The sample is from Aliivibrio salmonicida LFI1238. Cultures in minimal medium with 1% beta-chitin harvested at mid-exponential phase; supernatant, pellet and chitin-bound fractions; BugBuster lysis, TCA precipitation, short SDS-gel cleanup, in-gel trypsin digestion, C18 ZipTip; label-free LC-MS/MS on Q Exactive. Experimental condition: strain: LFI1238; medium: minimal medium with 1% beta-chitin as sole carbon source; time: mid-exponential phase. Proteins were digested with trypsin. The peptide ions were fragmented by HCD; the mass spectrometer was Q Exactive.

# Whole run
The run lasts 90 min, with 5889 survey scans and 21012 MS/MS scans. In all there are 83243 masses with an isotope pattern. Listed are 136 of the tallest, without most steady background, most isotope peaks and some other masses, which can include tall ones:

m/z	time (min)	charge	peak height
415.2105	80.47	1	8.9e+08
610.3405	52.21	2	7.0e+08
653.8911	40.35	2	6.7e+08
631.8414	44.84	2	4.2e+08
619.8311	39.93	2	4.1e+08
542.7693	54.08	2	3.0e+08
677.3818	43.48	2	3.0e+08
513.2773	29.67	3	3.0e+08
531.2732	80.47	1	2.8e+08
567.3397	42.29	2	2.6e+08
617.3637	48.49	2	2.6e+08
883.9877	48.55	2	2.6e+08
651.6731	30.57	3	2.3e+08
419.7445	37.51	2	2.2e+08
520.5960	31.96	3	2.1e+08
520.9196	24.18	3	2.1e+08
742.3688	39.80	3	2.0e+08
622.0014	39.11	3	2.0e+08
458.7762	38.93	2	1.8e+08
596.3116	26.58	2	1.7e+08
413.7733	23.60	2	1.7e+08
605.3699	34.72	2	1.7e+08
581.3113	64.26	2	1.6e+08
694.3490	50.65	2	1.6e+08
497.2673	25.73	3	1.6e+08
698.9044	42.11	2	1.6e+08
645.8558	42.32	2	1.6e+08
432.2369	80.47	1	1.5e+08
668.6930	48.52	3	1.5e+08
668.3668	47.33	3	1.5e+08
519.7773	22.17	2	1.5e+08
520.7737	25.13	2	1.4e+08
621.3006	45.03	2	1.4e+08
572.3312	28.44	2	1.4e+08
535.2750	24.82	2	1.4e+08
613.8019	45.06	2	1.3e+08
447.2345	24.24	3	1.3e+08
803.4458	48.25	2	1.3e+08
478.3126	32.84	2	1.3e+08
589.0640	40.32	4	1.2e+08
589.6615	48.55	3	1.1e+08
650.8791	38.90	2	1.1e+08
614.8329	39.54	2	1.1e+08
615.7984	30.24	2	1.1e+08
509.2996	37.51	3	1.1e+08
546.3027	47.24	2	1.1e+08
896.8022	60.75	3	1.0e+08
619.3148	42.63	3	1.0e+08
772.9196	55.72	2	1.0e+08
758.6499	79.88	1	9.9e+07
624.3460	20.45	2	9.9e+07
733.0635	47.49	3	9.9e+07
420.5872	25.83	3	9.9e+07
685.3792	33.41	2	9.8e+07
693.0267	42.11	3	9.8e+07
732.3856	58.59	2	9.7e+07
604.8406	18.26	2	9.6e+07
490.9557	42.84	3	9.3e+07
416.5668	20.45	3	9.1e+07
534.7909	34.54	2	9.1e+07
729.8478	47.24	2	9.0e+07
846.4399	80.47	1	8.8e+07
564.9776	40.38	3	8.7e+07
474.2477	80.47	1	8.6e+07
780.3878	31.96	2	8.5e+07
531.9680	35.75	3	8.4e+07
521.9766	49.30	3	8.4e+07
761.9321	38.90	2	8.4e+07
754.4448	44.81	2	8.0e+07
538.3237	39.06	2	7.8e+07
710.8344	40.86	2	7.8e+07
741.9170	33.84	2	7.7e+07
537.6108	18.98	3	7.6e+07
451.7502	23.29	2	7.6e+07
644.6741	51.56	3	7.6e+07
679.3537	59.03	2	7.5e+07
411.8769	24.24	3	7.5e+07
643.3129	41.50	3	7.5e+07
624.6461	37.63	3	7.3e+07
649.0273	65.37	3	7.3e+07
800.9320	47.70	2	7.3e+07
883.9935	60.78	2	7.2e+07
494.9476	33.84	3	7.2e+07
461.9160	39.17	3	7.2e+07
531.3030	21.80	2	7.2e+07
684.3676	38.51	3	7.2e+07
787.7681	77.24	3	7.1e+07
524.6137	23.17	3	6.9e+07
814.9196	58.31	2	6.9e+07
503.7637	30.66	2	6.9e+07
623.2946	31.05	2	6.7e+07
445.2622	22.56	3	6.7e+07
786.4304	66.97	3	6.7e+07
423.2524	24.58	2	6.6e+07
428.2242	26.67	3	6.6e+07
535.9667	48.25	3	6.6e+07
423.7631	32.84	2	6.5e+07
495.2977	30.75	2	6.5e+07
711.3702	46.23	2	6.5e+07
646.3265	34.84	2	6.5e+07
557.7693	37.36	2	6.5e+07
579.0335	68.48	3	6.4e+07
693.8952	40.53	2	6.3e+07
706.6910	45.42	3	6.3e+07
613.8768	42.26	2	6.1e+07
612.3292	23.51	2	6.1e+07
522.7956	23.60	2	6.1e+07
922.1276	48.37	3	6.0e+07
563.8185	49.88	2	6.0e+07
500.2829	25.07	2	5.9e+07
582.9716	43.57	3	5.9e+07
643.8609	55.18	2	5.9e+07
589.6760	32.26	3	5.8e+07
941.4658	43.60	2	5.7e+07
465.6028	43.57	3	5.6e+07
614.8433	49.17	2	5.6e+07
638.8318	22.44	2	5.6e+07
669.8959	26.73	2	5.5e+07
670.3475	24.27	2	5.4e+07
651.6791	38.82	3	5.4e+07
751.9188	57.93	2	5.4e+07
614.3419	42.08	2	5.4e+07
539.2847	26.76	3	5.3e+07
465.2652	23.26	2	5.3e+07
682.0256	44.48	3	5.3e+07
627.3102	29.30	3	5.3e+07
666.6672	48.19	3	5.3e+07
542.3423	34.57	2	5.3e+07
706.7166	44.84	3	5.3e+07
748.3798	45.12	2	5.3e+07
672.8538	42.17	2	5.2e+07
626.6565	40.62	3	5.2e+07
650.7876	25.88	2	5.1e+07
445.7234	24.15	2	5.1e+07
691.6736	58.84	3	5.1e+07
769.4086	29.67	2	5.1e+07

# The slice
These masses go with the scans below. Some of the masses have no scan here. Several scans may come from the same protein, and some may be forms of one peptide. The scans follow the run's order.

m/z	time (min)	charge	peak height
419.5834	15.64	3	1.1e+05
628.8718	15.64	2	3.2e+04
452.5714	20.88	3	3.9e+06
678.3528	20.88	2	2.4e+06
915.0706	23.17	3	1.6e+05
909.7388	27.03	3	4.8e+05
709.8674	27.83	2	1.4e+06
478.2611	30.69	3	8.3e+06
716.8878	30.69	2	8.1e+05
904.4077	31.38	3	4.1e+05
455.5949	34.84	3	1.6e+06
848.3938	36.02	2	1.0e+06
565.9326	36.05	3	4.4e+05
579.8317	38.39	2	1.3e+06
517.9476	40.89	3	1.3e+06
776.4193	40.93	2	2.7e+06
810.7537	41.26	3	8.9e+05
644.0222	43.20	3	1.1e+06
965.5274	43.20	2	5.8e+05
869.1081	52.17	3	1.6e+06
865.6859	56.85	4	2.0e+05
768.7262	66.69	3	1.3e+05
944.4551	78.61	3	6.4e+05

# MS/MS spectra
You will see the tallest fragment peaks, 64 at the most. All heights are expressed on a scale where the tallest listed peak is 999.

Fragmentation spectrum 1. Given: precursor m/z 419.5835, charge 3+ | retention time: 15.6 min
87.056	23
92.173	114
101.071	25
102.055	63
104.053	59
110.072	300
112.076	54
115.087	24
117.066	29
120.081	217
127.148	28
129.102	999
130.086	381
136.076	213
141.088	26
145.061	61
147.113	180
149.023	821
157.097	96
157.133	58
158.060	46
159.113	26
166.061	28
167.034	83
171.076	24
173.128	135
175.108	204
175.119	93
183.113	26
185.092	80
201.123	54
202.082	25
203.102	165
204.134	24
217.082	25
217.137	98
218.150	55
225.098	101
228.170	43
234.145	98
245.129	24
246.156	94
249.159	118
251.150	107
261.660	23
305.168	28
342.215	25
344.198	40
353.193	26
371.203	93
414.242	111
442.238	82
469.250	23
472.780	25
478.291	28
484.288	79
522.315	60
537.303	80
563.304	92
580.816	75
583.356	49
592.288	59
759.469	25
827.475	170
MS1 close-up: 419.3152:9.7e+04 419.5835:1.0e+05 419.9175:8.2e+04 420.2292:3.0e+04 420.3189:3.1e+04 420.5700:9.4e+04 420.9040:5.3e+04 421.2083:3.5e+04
Leading candidate: TTVKPFVLHSK
ID confidence: 99%
Other candidates: none in contention
Source protein: Chromosome segregation protein (VSAL_I2285, B6EJB5)
Labelled peaks: 129.102 [y1-H2O], 130.086 [y1-NH3], 110.072 [H immonium], 120.081 [F immonium], 175.108 [a2], 147.113 [y1], 827.475 [y7], 203.102 [b2], 414.242 [y7++], 234.145 [y2], 371.203 [y3], 185.092 [b2-H2O], 484.288 [y4], 583.356 [y5], 344.198 [internal-PFV], 478.291 [y8++], 353.193 [y3-H2O]

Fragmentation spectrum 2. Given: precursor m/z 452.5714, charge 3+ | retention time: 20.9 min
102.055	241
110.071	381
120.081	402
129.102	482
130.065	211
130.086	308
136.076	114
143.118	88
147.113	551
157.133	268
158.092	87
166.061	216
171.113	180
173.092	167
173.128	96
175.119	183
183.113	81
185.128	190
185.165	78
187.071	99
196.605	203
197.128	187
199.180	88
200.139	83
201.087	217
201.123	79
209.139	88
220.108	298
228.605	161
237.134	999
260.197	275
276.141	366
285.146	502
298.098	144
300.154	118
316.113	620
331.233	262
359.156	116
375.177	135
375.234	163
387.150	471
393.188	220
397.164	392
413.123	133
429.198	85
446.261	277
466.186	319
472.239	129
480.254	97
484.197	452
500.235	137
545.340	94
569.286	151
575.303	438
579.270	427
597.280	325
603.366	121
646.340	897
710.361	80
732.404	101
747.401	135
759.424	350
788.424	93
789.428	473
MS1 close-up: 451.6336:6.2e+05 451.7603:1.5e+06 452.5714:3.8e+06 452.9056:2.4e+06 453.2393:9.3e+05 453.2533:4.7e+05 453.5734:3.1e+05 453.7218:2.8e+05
Leading candidate: VHC[+57.0215]SILAEDAIK
ID confidence: 99%
Other candidates: none in contention
Source protein: Iron-sulfur cluster assembly scaffold protein IscU (VSAL_I0718, B6EGX6)
Labelled peaks: 237.134 [b2], 646.340 [y6], 316.113 [internal-AED], 147.113 [y1], 129.102 [y1-H2O], 387.150 [internal-AEDA], 484.197 [b4], 575.303 [y5], 579.270 [b5-H2O], 397.164 [b3], 110.071 [H immonium], 759.424 [y7], 597.280 [b5], 466.186 [b4-H2O], 130.086 [y1-NH3], 446.261 [y4], 260.197 [y2], 157.133 [internal-LA-CO], 331.233 [y3], 102.055 [E immonium], 201.087 [internal-AE], 185.128 [internal-LA], 173.092 [internal-AE-CO], 569.286 [a5], 298.098 [internal-HC[+57.0215]], 300.154 [internal-DAI], 187.071 [internal-DA], 173.128 [internal-SI-CO], 209.139 [a2], 429.198 [internal-LAED], 183.113 [internal-SI-H2O], 710.361 [b6], 201.123 [internal-SI]

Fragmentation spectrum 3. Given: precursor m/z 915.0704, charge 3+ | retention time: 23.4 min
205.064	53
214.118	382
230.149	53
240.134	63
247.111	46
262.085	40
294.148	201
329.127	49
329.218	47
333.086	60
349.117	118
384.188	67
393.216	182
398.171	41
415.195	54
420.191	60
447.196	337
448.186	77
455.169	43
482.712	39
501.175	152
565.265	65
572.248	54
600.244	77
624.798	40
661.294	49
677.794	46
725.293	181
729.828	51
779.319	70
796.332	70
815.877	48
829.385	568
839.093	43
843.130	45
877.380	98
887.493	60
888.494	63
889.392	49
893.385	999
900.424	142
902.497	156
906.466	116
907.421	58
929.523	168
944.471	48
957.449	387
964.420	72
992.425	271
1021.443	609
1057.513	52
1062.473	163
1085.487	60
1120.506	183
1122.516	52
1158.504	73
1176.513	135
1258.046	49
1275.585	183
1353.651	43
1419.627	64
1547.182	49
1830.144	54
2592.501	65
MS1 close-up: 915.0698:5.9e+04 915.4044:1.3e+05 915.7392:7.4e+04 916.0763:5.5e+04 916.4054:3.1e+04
Leading candidate: NVGSFEKDDPSVGSGM[+15.9949]VGAPAC[+57.0215]GDVM[+15.9949]K
ID confidence: 99%
Other candidates: none in contention
Source protein: Iron-sulfur cluster assembly scaffold protein IscU (VSAL_I0718, B6EGX6)
Labelled peaks: 893.385 [y8], 1021.443 [y10], 829.385 [y8-CH4SO], 957.449 [y10-CH4SO], 214.118 [b2], 447.196 [y8++], 992.425 [b9], 294.148 [y2], 1275.585 [b12], 1120.506 [y11], 393.216 [y3], 725.293 [y6], 501.175 [internal-PAC[+57.0215]GD], 900.424 [y9-CH4SO], 1176.513 [b11], 349.117 [internal-GSGM[+15.9949]], 600.244 [internal-PAC[+57.0215]GDV], 1158.504 [b11-H2O], 964.420 [y9], 796.332 [y7], 565.265 [y5], 1419.627 [b14], 240.134 [internal-APA], 333.086 [internal-C[+57.0215]GD], 415.195 [y8-CH4SO++], 230.149 [y2-CH4SO], 205.064 [internal-GM[+15.9949]], 729.828 [b15-H2O++], 661.294 [y6-CH4SO], 329.127 [internal-PAC[+57.0215]], 329.218 [y3-CH4SO], 247.111 [internal-M[+15.9949]V], 482.712 [y9++]

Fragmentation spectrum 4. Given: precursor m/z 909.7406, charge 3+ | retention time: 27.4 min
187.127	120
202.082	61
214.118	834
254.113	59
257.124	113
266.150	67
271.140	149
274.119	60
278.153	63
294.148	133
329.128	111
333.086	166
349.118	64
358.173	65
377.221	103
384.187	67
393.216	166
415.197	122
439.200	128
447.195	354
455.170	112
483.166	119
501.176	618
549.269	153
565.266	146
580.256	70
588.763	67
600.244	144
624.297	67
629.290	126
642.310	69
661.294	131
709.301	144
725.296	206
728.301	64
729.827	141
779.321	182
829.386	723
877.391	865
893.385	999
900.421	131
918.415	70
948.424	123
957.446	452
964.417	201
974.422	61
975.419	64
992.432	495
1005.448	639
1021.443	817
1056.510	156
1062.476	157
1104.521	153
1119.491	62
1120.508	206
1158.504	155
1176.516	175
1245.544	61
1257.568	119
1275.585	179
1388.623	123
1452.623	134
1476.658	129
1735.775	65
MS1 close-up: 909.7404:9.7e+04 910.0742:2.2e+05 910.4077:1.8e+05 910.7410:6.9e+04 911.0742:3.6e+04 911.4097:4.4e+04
Compared with scan 3, this peptide measures about 15.99 Da lighter. Shared peaks include scan 3's y3, y5, y6, y8, y8++, y9, y10 and y11.
Leading candidate: NVGSFEKDDPSVGSGMVGAPAC[+57.0215]GDVM[+15.9949]K
ID confidence: 95%
Other candidates: NVGSFEKDDPSVGSGM[+15.9949]VGAPAC[+57.0215]GDVMK - 5%
Source protein: Iron-sulfur cluster assembly scaffold protein IscU (VSAL_I0718, B6EGX6)
Labelled peaks for the first candidate: 893.385 [y8], 214.118 [b2], 1021.443 [y10], 829.386 [y8-CH4SO], 501.176 [internal-PAC[+57.0215]GD], 992.432 [b9], 957.446 [b20-H2O++], 447.195 [y8++], 725.296 [y6], 1120.508 [y11], 964.417 [y9], 1275.585 [b12], 1176.516 [b11], 333.086 [internal-C[+57.0215]GD], 393.216 [y3], 1056.510 [y11-CH4SO], 1158.504 [b11-H2O], 271.140 [b3], 565.266 [y5], 600.244 [internal-PAC[+57.0215]GDV], 729.827 [b15-H2O++], 1452.623 [y15], 294.148 [y2], 900.421 [y9-CH4SO], 661.294 [y6-CH4SO], 1476.658 [b15], 629.290 [b12-H2O++], 1388.623 [y15-CH4SO], 415.197 [y8-CH4SO++], 329.128 [internal-PAC[+57.0215]], 588.763 [b11++], 358.173 [b4], 1735.775 [y18], 975.419 [b9-H2O M+1], 974.422 [b9-H2O], 202.082 [internal-GSG], 254.113 [b3-NH3]

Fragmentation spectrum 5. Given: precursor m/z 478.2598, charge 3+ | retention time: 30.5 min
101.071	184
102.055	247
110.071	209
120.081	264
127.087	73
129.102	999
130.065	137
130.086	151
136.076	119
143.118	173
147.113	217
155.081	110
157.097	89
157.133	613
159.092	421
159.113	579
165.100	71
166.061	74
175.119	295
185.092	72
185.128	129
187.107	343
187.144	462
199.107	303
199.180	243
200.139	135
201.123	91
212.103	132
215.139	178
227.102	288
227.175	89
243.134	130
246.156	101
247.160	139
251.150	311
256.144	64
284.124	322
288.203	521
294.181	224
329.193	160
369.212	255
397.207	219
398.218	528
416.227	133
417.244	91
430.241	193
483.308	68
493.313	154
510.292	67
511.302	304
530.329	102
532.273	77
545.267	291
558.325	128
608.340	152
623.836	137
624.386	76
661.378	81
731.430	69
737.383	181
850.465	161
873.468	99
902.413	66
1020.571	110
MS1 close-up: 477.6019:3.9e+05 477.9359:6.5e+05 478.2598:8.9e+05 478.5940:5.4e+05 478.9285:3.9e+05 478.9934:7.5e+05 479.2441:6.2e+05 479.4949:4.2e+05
Leading candidate: VSPEGIIEDAKFK
ID confidence: 99%
Other candidates: none in contention
Source protein: Iron-sulfur cluster assembly scaffold protein IscU (VSAL_I0718, B6EGX6)
Labelled peaks: 129.102 [y1-H2O], 159.113 [a2], 187.107 [b2], 284.124 [internal-PEG], 120.081 [F immonium], 102.055 [E immonium], 294.181 [y2], 397.207 [internal-PEGI], 147.113 [y1], 737.383 [y6], 850.465 [y7], 493.313 [y4], 608.340 [y5], 130.086 [y1-NH3], 247.160 [y4++], 623.836 [y11++], 416.227 [y11+++], 1020.571 [y9], 510.292 [internal-PEGII]

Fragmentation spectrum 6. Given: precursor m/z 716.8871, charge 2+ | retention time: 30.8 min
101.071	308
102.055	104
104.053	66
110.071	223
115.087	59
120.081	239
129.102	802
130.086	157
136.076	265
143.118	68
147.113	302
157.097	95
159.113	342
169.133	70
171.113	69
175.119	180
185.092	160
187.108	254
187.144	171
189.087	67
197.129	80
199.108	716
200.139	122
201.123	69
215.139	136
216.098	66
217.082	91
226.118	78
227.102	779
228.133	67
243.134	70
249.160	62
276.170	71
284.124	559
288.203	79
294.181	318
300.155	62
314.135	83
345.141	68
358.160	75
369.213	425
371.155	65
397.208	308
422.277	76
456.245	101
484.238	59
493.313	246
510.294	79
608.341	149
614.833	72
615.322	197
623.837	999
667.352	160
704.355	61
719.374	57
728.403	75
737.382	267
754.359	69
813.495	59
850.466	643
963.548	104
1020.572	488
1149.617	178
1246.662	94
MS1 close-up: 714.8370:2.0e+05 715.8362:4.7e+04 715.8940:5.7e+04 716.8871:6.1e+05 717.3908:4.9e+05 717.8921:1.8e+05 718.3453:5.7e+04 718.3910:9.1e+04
Same neutral mass as scan 5, at another charge and at about the same time. Shared peaks include that scan's y1, y2, y4, y5, y6, y7, y9 and y11++.
Leading candidate: VSPEGIIEDAKFK
ID confidence: 99%
Other candidates: none in contention
Source protein: Iron-sulfur cluster assembly scaffold protein IscU (VSAL_I0718, B6EGX6)
Labelled peaks: 623.837 [y11++], 129.102 [y1-H2O], 227.102 [internal-PE], 199.108 [internal-PE-CO], 850.466 [y7], 284.124 [internal-PEG], 1020.572 [y9], 159.113 [a2], 294.181 [y2], 397.208 [internal-PEGI], 147.113 [y1], 737.382 [y6], 187.108 [b2], 493.313 [y4], 120.081 [F immonium], 615.322 [y11-NH3++], 1149.617 [y10], 667.352 [y12++], 185.092 [internal-SP], 130.086 [y1-NH3], 608.341 [y5], 215.139 [internal-IE-CO], 200.139 [internal-AK], 102.055 [E immonium], 963.548 [y8], 157.097 [internal-SP-CO], 1246.662 [y11], 314.135 [internal-SPE], 510.294 [internal-PEGII], 422.277 [y3], 358.160 [internal-IED], 614.833 [y11-H2O++], 276.170 [y2-H2O], 243.134 [internal-IE], 171.113 [internal-GI], 143.118 [internal-GI-CO], 371.155 [internal-SPEG], 300.155 [internal-EGI], 719.374 [y6-H2O]

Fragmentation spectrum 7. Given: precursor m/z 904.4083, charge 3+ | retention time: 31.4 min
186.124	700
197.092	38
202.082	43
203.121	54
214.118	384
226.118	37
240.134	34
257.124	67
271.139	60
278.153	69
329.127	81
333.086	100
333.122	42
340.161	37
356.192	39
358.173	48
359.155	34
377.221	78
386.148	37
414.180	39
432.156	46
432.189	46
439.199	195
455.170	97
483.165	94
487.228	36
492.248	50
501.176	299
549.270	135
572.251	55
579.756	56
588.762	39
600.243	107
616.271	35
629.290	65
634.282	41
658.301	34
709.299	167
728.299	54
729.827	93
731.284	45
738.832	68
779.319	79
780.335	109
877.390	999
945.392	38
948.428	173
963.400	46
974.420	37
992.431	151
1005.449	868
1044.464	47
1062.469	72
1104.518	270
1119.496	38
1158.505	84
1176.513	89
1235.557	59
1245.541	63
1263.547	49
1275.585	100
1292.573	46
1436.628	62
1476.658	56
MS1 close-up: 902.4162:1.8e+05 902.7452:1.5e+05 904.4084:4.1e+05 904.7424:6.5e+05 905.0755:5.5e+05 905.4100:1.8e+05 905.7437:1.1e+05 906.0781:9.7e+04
Against scan 4, this peptide measures about 16.00 Da lighter. Recurring here: that scan's b2, b3, b4, b9, b11, b11++, b12 and b15. Moved by the same mass: scan 4's y2 to 278.153, y3 to 377.221, y5 to 549.270, y6 to 709.299, y9 to 948.428.
Leading candidate: NVGSFEKDDPSVGSGMVGAPAC[+57.0215]GDVMK
ID confidence: 99%
Other candidates: none in contention
Source protein: Iron-sulfur cluster assembly scaffold protein IscU (VSAL_I0718, B6EGX6)
Labelled peaks: 1005.449 [y10], 186.124 [a2], 214.118 [b2], 501.176 [internal-PAC[+57.0215]GD], 1104.518 [y11], 948.428 [y9], 709.299 [y6], 992.431 [b9], 549.270 [y5], 780.335 [y7], 600.243 [internal-PAC[+57.0215]GDV], 1275.585 [b12], 333.086 [internal-C[+57.0215]GD], 729.827 [b15-H2O++], 1176.513 [b11], 1158.505 [b11-H2O], 329.127 [internal-PAC[+57.0215]], 377.221 [y3], 278.153 [y2], 738.832 [b15++], 629.290 [b12-H2O++], 1436.628 [y15], 271.139 [b3], 1235.557 [y12], 1476.658 [b15], 579.756 [b11-H2O++], 492.248 [y4], 358.173 [b4], 1292.573 [y13], 432.156 [internal-C[+57.0215]GDV], 202.082 [internal-GSG], 333.122 [internal-GSGM], 634.282 [b6], 588.762 [b11++], 197.092 [b2-NH3], 974.420 [b9-H2O], 386.148 [internal-PAC[+57.0215]G], 226.118 [internal-GAP], 340.161 [b4-H2O], 487.228 [b5-H2O], 616.271 [b6-H2O], 240.134 [internal-APA], 359.155 [internal-KDD]

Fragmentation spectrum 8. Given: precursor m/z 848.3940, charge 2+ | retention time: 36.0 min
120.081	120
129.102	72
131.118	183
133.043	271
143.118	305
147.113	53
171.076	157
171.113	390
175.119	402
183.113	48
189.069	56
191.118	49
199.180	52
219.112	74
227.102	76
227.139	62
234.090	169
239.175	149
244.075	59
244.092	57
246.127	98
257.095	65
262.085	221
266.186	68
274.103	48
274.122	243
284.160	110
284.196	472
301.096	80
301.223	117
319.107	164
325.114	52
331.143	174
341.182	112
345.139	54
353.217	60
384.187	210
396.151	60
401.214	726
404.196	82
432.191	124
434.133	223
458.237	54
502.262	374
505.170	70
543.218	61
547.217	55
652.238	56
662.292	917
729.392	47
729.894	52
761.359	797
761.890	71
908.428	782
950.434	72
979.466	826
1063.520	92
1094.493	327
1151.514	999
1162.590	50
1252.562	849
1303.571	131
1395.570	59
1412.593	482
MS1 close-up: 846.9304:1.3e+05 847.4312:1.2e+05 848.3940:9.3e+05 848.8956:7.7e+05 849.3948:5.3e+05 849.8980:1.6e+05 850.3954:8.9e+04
Leading candidate: GLIC[+57.0215]TGDAFVC[+57.0215]TPER
ID confidence: 99%
Other candidates: none in contention
Source protein: 5'-methylthioadenosine/S-adenosylhomocysteine nucleosidase (mtnN, B6EKZ7)
Labelled peaks: 1151.514 [y10], 662.292 [y5], 1252.562 [y11], 979.466 [y8], 761.359 [y6], 908.428 [y7], 401.214 [y3], 1412.593 [y12], 284.196 [b3], 175.119 [y1], 171.113 [b2], 502.262 [y4], 1094.493 [y9], 143.118 [a2], 133.043 [C(cam) immonium], 274.122 [internal-IC[+57.0215]], 434.133 [internal-C[+57.0215]TGD], 262.085 [internal-C[+57.0215]T], 384.187 [y3-NH3], 234.090 [internal-C[+57.0215]T-CO], 319.107 [internal-C[+57.0215]TG], 432.191 [internal-IC[+57.0215]TG], 120.081 [F immonium], 246.127 [internal-IC[+57.0215]-CO], 301.096 [internal-C[+57.0215]TG-H2O], 227.102 [internal-PE], 219.112 [internal-AF], 266.186 [b3-H2O], 1395.570 [y12-NH3], 244.075 [internal-C[+57.0215]T-H2O], 244.092 [internal-GDA], 345.139 [internal-TGDA], 191.118 [internal-AF-CO], 274.103 [internal-TGD]

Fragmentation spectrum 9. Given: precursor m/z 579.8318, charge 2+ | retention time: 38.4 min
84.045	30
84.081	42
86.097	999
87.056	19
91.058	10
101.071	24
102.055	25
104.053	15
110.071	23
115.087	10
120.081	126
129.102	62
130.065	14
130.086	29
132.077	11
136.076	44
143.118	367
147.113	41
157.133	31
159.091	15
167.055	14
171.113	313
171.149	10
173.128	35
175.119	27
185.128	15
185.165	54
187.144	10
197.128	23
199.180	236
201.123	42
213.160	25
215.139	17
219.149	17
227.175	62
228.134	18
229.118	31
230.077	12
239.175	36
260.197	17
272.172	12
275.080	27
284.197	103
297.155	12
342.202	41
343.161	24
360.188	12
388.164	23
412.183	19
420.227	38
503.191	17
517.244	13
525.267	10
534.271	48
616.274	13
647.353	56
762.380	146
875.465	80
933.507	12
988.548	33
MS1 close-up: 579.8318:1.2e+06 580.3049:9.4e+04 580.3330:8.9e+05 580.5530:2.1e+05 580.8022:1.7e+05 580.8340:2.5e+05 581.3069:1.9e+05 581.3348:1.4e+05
Leading candidate: AVIIDINC[+57.0215]LK
ID confidence: 99%
Other candidates: none in contention
Source protein: 3-dehydroquinate synthase (aroB, B6EM44)
Labelled peaks: 86.097 [L/I immonium], 143.118 [a2], 171.113 [b2], 199.180 [internal-II-CO], 762.380 [y6], 284.197 [b3], 875.465 [y7], 227.175 [internal-II], 129.102 [y1-H2O], 647.353 [y5], 185.165 [internal-VI-CO], 534.271 [y4], 201.123 [internal-ID-CO], 84.081 [K-NH3 immonium], 147.113 [y1], 342.202 [internal-IID], 420.227 [y3], 988.548 [y8], 229.118 [internal-ID], 130.086 [y1-NH3], 275.080 [internal-NC[+57.0215]], 213.160 [internal-VI], 343.161 [internal-DIN], 388.164 [internal-INC[+57.0215]], 87.056 [N immonium], 228.134 [internal-IN], 503.191 [internal-DINC[+57.0215]], 260.197 [y2], 517.244 [y4-NH3]

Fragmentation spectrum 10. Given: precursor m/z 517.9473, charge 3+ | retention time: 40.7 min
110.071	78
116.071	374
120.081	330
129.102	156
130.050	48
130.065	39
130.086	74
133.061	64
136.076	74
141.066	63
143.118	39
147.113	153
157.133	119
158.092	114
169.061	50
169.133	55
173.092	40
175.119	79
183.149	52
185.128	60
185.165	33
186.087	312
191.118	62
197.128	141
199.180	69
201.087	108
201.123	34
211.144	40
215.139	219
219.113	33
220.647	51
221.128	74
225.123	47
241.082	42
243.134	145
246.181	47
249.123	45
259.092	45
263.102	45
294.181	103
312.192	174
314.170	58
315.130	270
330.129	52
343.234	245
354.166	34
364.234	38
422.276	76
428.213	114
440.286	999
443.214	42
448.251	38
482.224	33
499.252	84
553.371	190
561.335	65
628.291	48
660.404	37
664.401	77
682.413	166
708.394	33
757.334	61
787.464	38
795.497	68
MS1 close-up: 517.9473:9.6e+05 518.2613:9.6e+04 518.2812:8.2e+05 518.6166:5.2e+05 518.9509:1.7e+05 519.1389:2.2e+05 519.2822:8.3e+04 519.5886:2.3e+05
Leading candidate: NAEIAEELELPPVK
ID confidence: 99%
Other candidates: none in contention
Source protein: Iron-sulfur cluster assembly scaffold protein IscU (VSAL_I0718, B6EGX6)
Labelled peaks: 440.286 [y4], 186.087 [b2], 315.130 [b3], 343.234 [y3], 215.139 [internal-EI-CO], 553.371 [y5], 682.413 [y6], 129.102 [y1-H2O], 147.113 [y1], 243.134 [internal-EI], 197.128 [internal-PV], 157.133 [internal-IA-CO], 428.213 [b4], 158.092 [a2], 201.087 [internal-AE], 294.181 [internal-PPV], 499.252 [b5], 664.401 [y6-H2O], 422.276 [y4-H2O], 130.086 [y1-NH3], 795.497 [y7], 757.334 [b7], 185.128 [internal-IA], 314.170 [internal-AEI], 169.133 [internal-PV-CO], 183.149 [internal-LP-CO], 330.129 [internal-AEE], 220.647 [y4++], 169.061 [b2-NH3], 628.291 [b6], 225.123 [internal-EI-H2O], 246.181 [y2], 259.092 [internal-EE], 443.214 [internal-EIAE], 241.082 [internal-EE-H2O], 173.092 [internal-AE-CO], 211.144 [internal-LP], 482.224 [b5-NH3]

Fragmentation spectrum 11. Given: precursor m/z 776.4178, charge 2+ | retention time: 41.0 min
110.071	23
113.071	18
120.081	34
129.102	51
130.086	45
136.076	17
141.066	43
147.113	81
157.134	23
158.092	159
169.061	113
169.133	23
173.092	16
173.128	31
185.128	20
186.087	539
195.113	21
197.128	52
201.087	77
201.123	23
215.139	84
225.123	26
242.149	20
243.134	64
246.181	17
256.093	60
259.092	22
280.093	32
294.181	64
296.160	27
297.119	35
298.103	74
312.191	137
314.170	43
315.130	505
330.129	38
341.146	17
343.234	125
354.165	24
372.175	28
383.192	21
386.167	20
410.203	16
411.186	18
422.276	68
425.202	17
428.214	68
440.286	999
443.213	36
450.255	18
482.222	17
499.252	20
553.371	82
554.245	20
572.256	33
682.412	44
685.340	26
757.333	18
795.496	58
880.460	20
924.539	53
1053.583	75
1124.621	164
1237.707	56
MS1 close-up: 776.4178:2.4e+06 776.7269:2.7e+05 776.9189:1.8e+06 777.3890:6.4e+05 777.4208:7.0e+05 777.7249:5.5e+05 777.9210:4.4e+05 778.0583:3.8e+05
The same neutral mass as scan 10, at another charge and at about the same time. Shared peaks include scan 10's b7, y1, y2, y3, y4, y5, y6 and y7.
Leading candidate: NAEIAEELELPPVK
ID confidence: 99%
Other candidates: none in contention
Source protein: Iron-sulfur cluster assembly scaffold protein IscU (VSAL_I0718, B6EGX6)
Labelled peaks: 440.286 [y4], 186.087 [b2], 315.130 [b3], 1124.621 [y10], 158.092 [a2], 343.234 [y3], 169.061 [b2-NH3], 215.139 [internal-EI-CO], 553.371 [y5], 147.113 [y1], 201.087 [internal-AE], 1053.583 [y9], 298.103 [b3-NH3], 428.214 [b4], 422.276 [y4-H2O], 243.134 [internal-EI], 294.181 [internal-PPV], 795.496 [y7], 1237.707 [y11], 924.539 [y8], 197.128 [internal-PV], 129.102 [y1-H2O], 130.086 [y1-NH3], 682.412 [y6], 314.170 [internal-AEI], 330.129 [internal-AEE], 443.213 [internal-EIAE], 297.119 [b3-H2O], 372.175 [internal-EEL], 296.160 [internal-AEI-H2O], 225.123 [internal-EI-H2O], 354.165 [internal-EEL-H2O], 169.133 [internal-PV-CO], 157.134 [internal-IA-CO], 259.092 [internal-EE], 195.113 [internal-PP], 499.252 [b5], 185.128 [internal-IA], 757.333 [b7], 411.186 [b4-NH3], 482.222 [b5-NH3], 246.181 [y2], 173.092 [internal-AE-CO], 410.203 [b4-H2O]

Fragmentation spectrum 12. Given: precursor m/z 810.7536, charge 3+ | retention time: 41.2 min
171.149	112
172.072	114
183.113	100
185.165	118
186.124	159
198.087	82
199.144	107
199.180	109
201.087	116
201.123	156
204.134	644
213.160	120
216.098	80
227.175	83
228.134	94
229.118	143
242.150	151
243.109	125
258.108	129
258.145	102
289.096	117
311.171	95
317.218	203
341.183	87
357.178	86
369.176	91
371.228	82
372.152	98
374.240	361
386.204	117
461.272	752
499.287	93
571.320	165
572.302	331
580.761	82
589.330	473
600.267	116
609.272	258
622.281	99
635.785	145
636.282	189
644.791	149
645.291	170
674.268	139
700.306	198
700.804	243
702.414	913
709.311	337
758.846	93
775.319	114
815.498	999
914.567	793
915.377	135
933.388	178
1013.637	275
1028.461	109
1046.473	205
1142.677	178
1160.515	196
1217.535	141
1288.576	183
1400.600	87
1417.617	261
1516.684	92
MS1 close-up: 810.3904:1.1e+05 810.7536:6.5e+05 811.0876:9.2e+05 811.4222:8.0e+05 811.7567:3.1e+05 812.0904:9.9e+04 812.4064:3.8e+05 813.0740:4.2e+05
Leading candidate: AGC[+57.0215]TFHTGTLNGAEVVLLQSGIGK
ID confidence: 99%
Other candidates: none in contention
Source protein: 5'-methylthioadenosine/S-adenosylhomocysteine nucleosidase (mtnN, B6EKZ7)
Labelled peaks: 815.498 [y8], 702.414 [y7], 914.567 [y9], 461.272 [y5], 204.134 [y2], 589.330 [y6], 374.240 [y4], 709.311 [b14++], 572.302 [y6-NH3], 1013.637 [y10], 1417.617 [b14], 609.272 [b12++], 700.804 [b14-NH3++], 1046.473 [b10], 317.218 [y3], 700.306 [b14-H2O++], 1160.515 [b11], 636.282 [b13-NH3++], 1288.576 [b13], 933.388 [b9], 1142.677 [y11], 645.291 [b13++ M+1], 571.320 [y6-H2O], 186.124 [y2-H2O], 201.123 [internal-EV-CO], 242.150 [internal-LQ], 644.791 [b13++], 635.785 [b13-H2O++], 229.118 [internal-EV], 1217.535 [b12], 674.268 [b6], 915.377 [b9-H2O], 258.108 [internal-GAE], 243.109 [internal-NGA], 213.160 [internal-VL], 185.165 [internal-VL-CO], 386.204 [internal-GTLN], 289.096 [b3], 201.087 [internal-AE], 600.267 [b12-H2O++], 172.072 [internal-NG], 775.319 [b7], 171.149 [internal-VV-CO], 199.180 [internal-LL-CO], 1028.461 [b10-H2O], 199.144 [internal-VV], 258.145 [internal-SGI], 372.152 [internal-NGAE], 228.134 [internal-LN], 758.846 [b15++], 1516.684 [b15], 1400.600 [b14-NH3], 357.178 [internal-GAEV], 227.175 [internal-LL], 198.087 [internal-QS-H2O], 580.761 [b11++], 216.098 [internal-QS]

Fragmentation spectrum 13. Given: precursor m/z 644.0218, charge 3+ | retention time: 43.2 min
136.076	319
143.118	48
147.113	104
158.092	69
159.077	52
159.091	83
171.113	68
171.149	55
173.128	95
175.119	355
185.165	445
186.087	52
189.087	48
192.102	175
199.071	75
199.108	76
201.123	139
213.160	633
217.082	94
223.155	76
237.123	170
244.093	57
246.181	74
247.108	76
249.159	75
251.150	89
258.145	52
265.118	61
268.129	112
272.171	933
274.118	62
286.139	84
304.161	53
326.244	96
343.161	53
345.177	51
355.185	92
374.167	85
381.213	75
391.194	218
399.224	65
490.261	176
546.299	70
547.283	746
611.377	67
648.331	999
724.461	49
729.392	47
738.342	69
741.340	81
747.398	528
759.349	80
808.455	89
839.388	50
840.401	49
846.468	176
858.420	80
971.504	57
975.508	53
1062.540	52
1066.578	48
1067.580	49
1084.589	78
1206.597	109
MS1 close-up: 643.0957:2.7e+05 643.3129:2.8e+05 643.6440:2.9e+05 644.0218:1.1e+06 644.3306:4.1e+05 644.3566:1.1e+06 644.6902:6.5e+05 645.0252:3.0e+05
Leading candidate: LVLPTSIGSSEVVTGVSER
ID confidence: 99%
Other candidates: none in contention
Source protein: 3-dehydroquinate synthase (aroB, B6EM44)
Labelled peaks: 648.331 [y6], 547.283 [y5], 213.160 [b2], 747.398 [y7], 185.165 [a2], 175.119 [y1], 391.194 [y3], 490.261 [y4], 846.468 [y8], 237.123 [y4-NH3++], 201.123 [internal-SI], 268.129 [internal-PTS-H2O], 1206.597 [y12], 326.244 [b3], 173.128 [internal-SI-CO], 217.082 [internal-SE], 374.167 [y3-NH3], 286.139 [internal-PTS], 1084.589 [b11], 199.108 [internal-PT], 199.071 [internal-SE-H2O], 158.092 [y1-NH3], 171.113 [internal-IG], 611.377 [b6], 399.224 [internal-LPTS], 304.161 [y2], 975.508 [y9], 159.077 [internal-TG], 1062.540 [y10], 258.145 [internal-SIG], 345.177 [internal-SIGS], 724.461 [b7], 1067.580 [b11-H2O M+1], 1066.578 [b11-H2O], 189.087 [internal-TS], 143.118 [internal-IG-CO], 729.392 [y7-H2O]

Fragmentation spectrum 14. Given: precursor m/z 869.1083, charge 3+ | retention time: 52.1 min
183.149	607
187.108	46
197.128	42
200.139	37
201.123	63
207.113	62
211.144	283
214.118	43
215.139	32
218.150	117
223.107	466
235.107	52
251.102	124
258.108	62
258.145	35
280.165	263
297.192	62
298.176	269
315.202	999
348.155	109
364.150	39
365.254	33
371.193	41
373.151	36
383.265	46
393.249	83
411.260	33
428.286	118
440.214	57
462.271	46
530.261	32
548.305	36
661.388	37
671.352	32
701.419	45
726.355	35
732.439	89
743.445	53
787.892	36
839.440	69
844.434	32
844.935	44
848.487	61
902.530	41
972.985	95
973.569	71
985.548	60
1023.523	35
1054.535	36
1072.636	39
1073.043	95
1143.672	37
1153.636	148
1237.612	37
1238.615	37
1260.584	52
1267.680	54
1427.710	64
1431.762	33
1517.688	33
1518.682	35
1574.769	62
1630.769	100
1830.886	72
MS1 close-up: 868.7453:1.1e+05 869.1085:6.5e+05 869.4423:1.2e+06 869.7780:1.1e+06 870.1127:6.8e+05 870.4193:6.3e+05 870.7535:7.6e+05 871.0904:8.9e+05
Leading candidate: SYPISIGAELFC[+57.0215]NPAHFSSVIPAK
ID confidence: 99%
Other candidates: none in contention
Source protein: 3-dehydroquinate synthase (aroB, B6EM44)
Labelled peaks: 315.202 [y3], 183.149 [internal-PI-CO], 223.107 [a2], 211.144 [internal-PI], 298.176 [y3-NH3], 1153.636 [y11], 251.102 [b2], 428.286 [y4], 218.150 [y2], 348.155 [b3], 1073.043 [y20++], 972.985 [y18++], 1427.710 [y13], 201.123 [y2-NH3], 1574.769 [y14], 258.108 [internal-GAE], 207.113 [internal-FS-CO], 297.192 [y3-H2O], 848.487 [y8], 985.548 [y9], 1267.680 [y12], 235.107 [internal-FS], 187.108 [internal-SV], 701.419 [y7], 844.935 [y15++ M+1], 371.193 [internal-IGAE], 200.139 [y2-H2O], 787.892 [y14++], 258.145 [internal-SIG], 411.260 [y4-NH3], 844.434 [y15++], 530.261 [b5-H2O]

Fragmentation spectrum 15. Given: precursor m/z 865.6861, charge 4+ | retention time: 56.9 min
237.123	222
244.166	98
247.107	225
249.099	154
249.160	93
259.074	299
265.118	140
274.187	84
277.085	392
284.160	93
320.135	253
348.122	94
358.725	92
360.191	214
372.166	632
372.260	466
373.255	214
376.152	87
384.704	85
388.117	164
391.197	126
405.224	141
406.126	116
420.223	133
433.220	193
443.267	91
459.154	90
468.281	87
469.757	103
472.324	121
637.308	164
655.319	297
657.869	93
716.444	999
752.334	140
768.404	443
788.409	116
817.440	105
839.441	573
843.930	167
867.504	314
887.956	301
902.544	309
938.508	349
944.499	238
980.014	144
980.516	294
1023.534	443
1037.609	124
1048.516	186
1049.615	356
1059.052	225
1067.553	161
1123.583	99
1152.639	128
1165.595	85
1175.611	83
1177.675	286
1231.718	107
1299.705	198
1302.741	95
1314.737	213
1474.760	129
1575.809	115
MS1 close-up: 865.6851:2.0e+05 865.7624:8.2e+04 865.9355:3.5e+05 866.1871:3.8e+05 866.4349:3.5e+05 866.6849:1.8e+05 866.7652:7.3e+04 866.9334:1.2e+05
Leading candidate: SHFPSVIAVEM[+15.9949]EASAIAQTC[+57.0215]HQFSVPFVVVR
ID confidence: 99%
Other candidates: none in contention
Source protein: 5'-methylthioadenosine/S-adenosylhomocysteine nucleosidase (mtnN, B6EKZ7)
Labelled peaks: 716.444 [y6], 372.166 [b3], 839.441 [b8], 768.404 [b7], 1023.534 [y18++], 277.085 [internal-EM[+15.9949]], 1049.615 [y9], 938.508 [b9], 902.544 [y8], 887.956 [y15++], 259.074 [internal-EM[+15.9949]-H2O], 655.319 [b6], 980.516 [y17++ M+1], 1177.675 [y10], 944.499 [y16++], 1059.052 [y19++], 373.255 [y3], 1314.737 [y11], 843.930 [y14-NH3++], 388.117 [internal-EM[+15.9949]E-H2O], 637.308 [b6-H2O], 1067.553 [b10], 980.014 [y17++], 420.223 [b8++], 1474.760 [y12], 472.324 [y4], 406.126 [internal-EM[+15.9949]E], 788.409 [y13++], 1575.809 [y13], 469.757 [b9++], 348.122 [internal-M[+15.9949]EA], 657.869 [y11++], 284.160 [internal-PSV], 358.725 [y6++], 443.267 [y8-NH3++], 468.281 [internal-PSVIA], 376.152 [internal-VEM[+15.9949]], 384.704 [b7++], 274.187 [y2]

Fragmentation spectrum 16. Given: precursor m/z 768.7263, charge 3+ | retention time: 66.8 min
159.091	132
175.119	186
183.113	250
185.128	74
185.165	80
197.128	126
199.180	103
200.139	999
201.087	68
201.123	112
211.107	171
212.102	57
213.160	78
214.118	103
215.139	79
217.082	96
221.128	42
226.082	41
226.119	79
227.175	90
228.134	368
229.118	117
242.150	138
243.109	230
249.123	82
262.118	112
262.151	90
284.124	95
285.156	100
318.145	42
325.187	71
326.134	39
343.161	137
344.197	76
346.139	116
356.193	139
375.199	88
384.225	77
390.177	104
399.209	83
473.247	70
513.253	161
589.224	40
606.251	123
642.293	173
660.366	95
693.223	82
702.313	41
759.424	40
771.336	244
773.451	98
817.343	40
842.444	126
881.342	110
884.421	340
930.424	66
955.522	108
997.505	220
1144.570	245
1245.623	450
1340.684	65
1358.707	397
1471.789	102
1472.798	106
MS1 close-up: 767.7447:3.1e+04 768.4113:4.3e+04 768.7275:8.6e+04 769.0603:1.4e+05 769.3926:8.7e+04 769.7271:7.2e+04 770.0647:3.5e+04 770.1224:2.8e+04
Leading candidate: NLDTFNQILTFLLEENHSR
ID confidence: 99%
Other candidates: none in contention
Source protein: 3-dehydroquinate synthase (aroB, B6EM44)
Labelled peaks: 200.139 [a2], 1245.623 [y10], 1358.707 [y11], 228.134 [b2], 884.421 [y7], 1144.570 [y9], 771.336 [y6], 243.109 [internal-NQ], 997.505 [y8], 175.119 [y1], 642.293 [y5], 211.107 [b2-NH3], 513.253 [y4], 356.193 [internal-NQI], 242.150 [internal-QI], 343.161 [b3], 197.128 [internal-LT-H2O], 229.118 [internal-LD], 201.123 [internal-LD-CO], 262.118 [internal-FN], 1472.798 [y12 M+1], 390.177 [internal-FNQ], 199.180 [internal-IL-CO], 1471.789 [y12], 217.082 [internal-DT], 262.151 [y2], 227.175 [internal-IL], 399.209 [y3], 249.123 [internal-TF], 215.139 [internal-LT], 1340.684 [y11-H2O], 221.128 [internal-TF-CO], 326.134 [b3-NH3]

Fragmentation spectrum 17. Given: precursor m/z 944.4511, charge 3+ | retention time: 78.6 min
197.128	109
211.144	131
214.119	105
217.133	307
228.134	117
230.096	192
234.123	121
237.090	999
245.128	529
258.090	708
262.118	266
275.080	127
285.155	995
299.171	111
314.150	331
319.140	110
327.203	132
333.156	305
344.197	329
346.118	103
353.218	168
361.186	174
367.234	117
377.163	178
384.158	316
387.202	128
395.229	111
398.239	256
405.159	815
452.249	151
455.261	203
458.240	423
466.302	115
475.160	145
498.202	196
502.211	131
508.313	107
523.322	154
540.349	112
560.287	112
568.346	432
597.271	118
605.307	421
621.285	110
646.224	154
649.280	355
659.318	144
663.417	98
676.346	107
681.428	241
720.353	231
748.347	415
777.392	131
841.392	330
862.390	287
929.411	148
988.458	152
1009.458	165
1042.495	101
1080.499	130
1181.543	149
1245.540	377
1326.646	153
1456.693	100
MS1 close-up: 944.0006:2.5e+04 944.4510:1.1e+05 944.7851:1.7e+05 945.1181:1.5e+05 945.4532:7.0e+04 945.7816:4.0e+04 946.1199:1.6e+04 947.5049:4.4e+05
Leading candidate: GVQIGLINC[+57.0215]AENGFLPC[+57.0215]FPFVNFAM[+15.9949]
ID confidence: 99%
Other candidates: none in contention
Source protein: Exported protein (VSAL_I2450, B6EK80)
Labelled peaks: 237.090 [y2], 285.155 [b3], 405.159 [internal-PC[+57.0215]F], 568.346 [b6], 458.240 [internal-PFVN], 605.307 [internal-PFVNF], 748.347 [internal-PC[+57.0215]FPFV], 1245.540 [y10], 649.280 [internal-PC[+57.0215]FPF], 841.392 [y7], 344.197 [internal-PFV], 384.158 [y3], 333.156 [internal-NFA], 398.239 [b4], 681.428 [b7], 455.261 [b5], 498.202 [y4], 361.186 [internal-FVN], 1326.646 [b13], 988.458 [y8], 1181.543 [y10-CH4SO], 475.160 [internal-NC[+57.0215]AE], 502.211 [internal-PC[+57.0215]FP], 777.392 [y7-CH4SO], 597.271 [y5], 540.349 [a6], 299.171 [internal-QIG], 319.140 [internal-NGF], 676.346 [internal-PFVNFA], 346.118 [internal-NC[+57.0215]A], 1456.693 [b14-NH3], 663.417 [b7-H2O]

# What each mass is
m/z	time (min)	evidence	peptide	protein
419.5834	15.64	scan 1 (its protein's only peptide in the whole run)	TTVKPFVLHSK	Chromosome segregation protein (B6EJB5) (rests on one peptide)
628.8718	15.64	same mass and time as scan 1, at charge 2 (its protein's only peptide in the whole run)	TTVKPFVLHSK	Chromosome segregation protein (B6EJB5) (rests on one peptide)
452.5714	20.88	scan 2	VHC[+57.0215]SILAEDAIK	Iron-sulfur cluster assembly scaffold protein IscU (B6EGX6)
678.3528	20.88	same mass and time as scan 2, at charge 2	VHC[+57.0215]SILAEDAIK	Iron-sulfur cluster assembly scaffold protein IscU (B6EGX6)
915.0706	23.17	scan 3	NVGSFEKDDPSVGSGM[+15.9949]VGAPAC[+57.0215]GDVM[+15.9949]K	Iron-sulfur cluster assembly scaffold protein IscU (B6EGX6)
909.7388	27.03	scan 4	NVGSFEKDDPSVGSGMVGAPAC[+57.0215]GDVM[+15.9949]K (site uncertain)	Iron-sulfur cluster assembly scaffold protein IscU (B6EGX6)
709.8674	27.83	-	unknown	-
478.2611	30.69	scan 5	VSPEGIIEDAKFK	Iron-sulfur cluster assembly scaffold protein IscU (B6EGX6)
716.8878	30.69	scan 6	VSPEGIIEDAKFK	Iron-sulfur cluster assembly scaffold protein IscU (B6EGX6)
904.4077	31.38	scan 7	NVGSFEKDDPSVGSGMVGAPAC[+57.0215]GDVMK	Iron-sulfur cluster assembly scaffold protein IscU (B6EGX6)
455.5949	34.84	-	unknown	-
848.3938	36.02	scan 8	GLIC[+57.0215]TGDAFVC[+57.0215]TPER	mtnN
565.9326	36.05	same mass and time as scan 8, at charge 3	GLIC[+57.0215]TGDAFVC[+57.0215]TPER	mtnN
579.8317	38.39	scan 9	AVIIDINC[+57.0215]LK	aroB
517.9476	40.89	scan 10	NAEIAEELELPPVK	Iron-sulfur cluster assembly scaffold protein IscU (B6EGX6)
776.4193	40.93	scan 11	NAEIAEELELPPVK	Iron-sulfur cluster assembly scaffold protein IscU (B6EGX6)
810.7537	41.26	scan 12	AGC[+57.0215]TFHTGTLNGAEVVLLQSGIGK	mtnN
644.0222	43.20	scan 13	LVLPTSIGSSEVVTGVSER	aroB
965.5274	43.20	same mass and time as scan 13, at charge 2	LVLPTSIGSSEVVTGVSER	aroB
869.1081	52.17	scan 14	SYPISIGAELFC[+57.0215]NPAHFSSVIPAK	aroB
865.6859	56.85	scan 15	SHFPSVIAVEM[+15.9949]EASAIAQTC[+57.0215]HQFSVPFVVVR	mtnN
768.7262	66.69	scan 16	NLDTFNQILTFLLEENHSR	aroB
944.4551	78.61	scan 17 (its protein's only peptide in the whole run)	GVQIGLINC[+57.0215]AENGFLPC[+57.0215]FPFVNFAM[+15.9949]	Exported protein (B6EK80) (rests on one peptide)

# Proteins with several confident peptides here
- Scans 2, 3, 4, 5, 6, 7, 10 and 11: 4 peptides of Iron-sulfur cluster assembly scaffold protein IscU (VSAL_I0718, B6EGX6). These scans cover residues 16-42, 47-59 and 90-115 of its 125 residues.
- Scans 8, 12 and 15: 3 peptides of 5'-methylthioadenosine/S-adenosylhomocysteine nucleosidase (mtnN, B6EKZ7). These scans cover residues 29-52, 144-158 and 164-194 of its 231 residues.
- Scans 9, 13, 14 and 16: 4 peptides of 3-dehydroquinate synthase (aroB, B6EM44). These scans cover residues 12-35, 78-96, 163-172 and 333-351 of its 362 residues.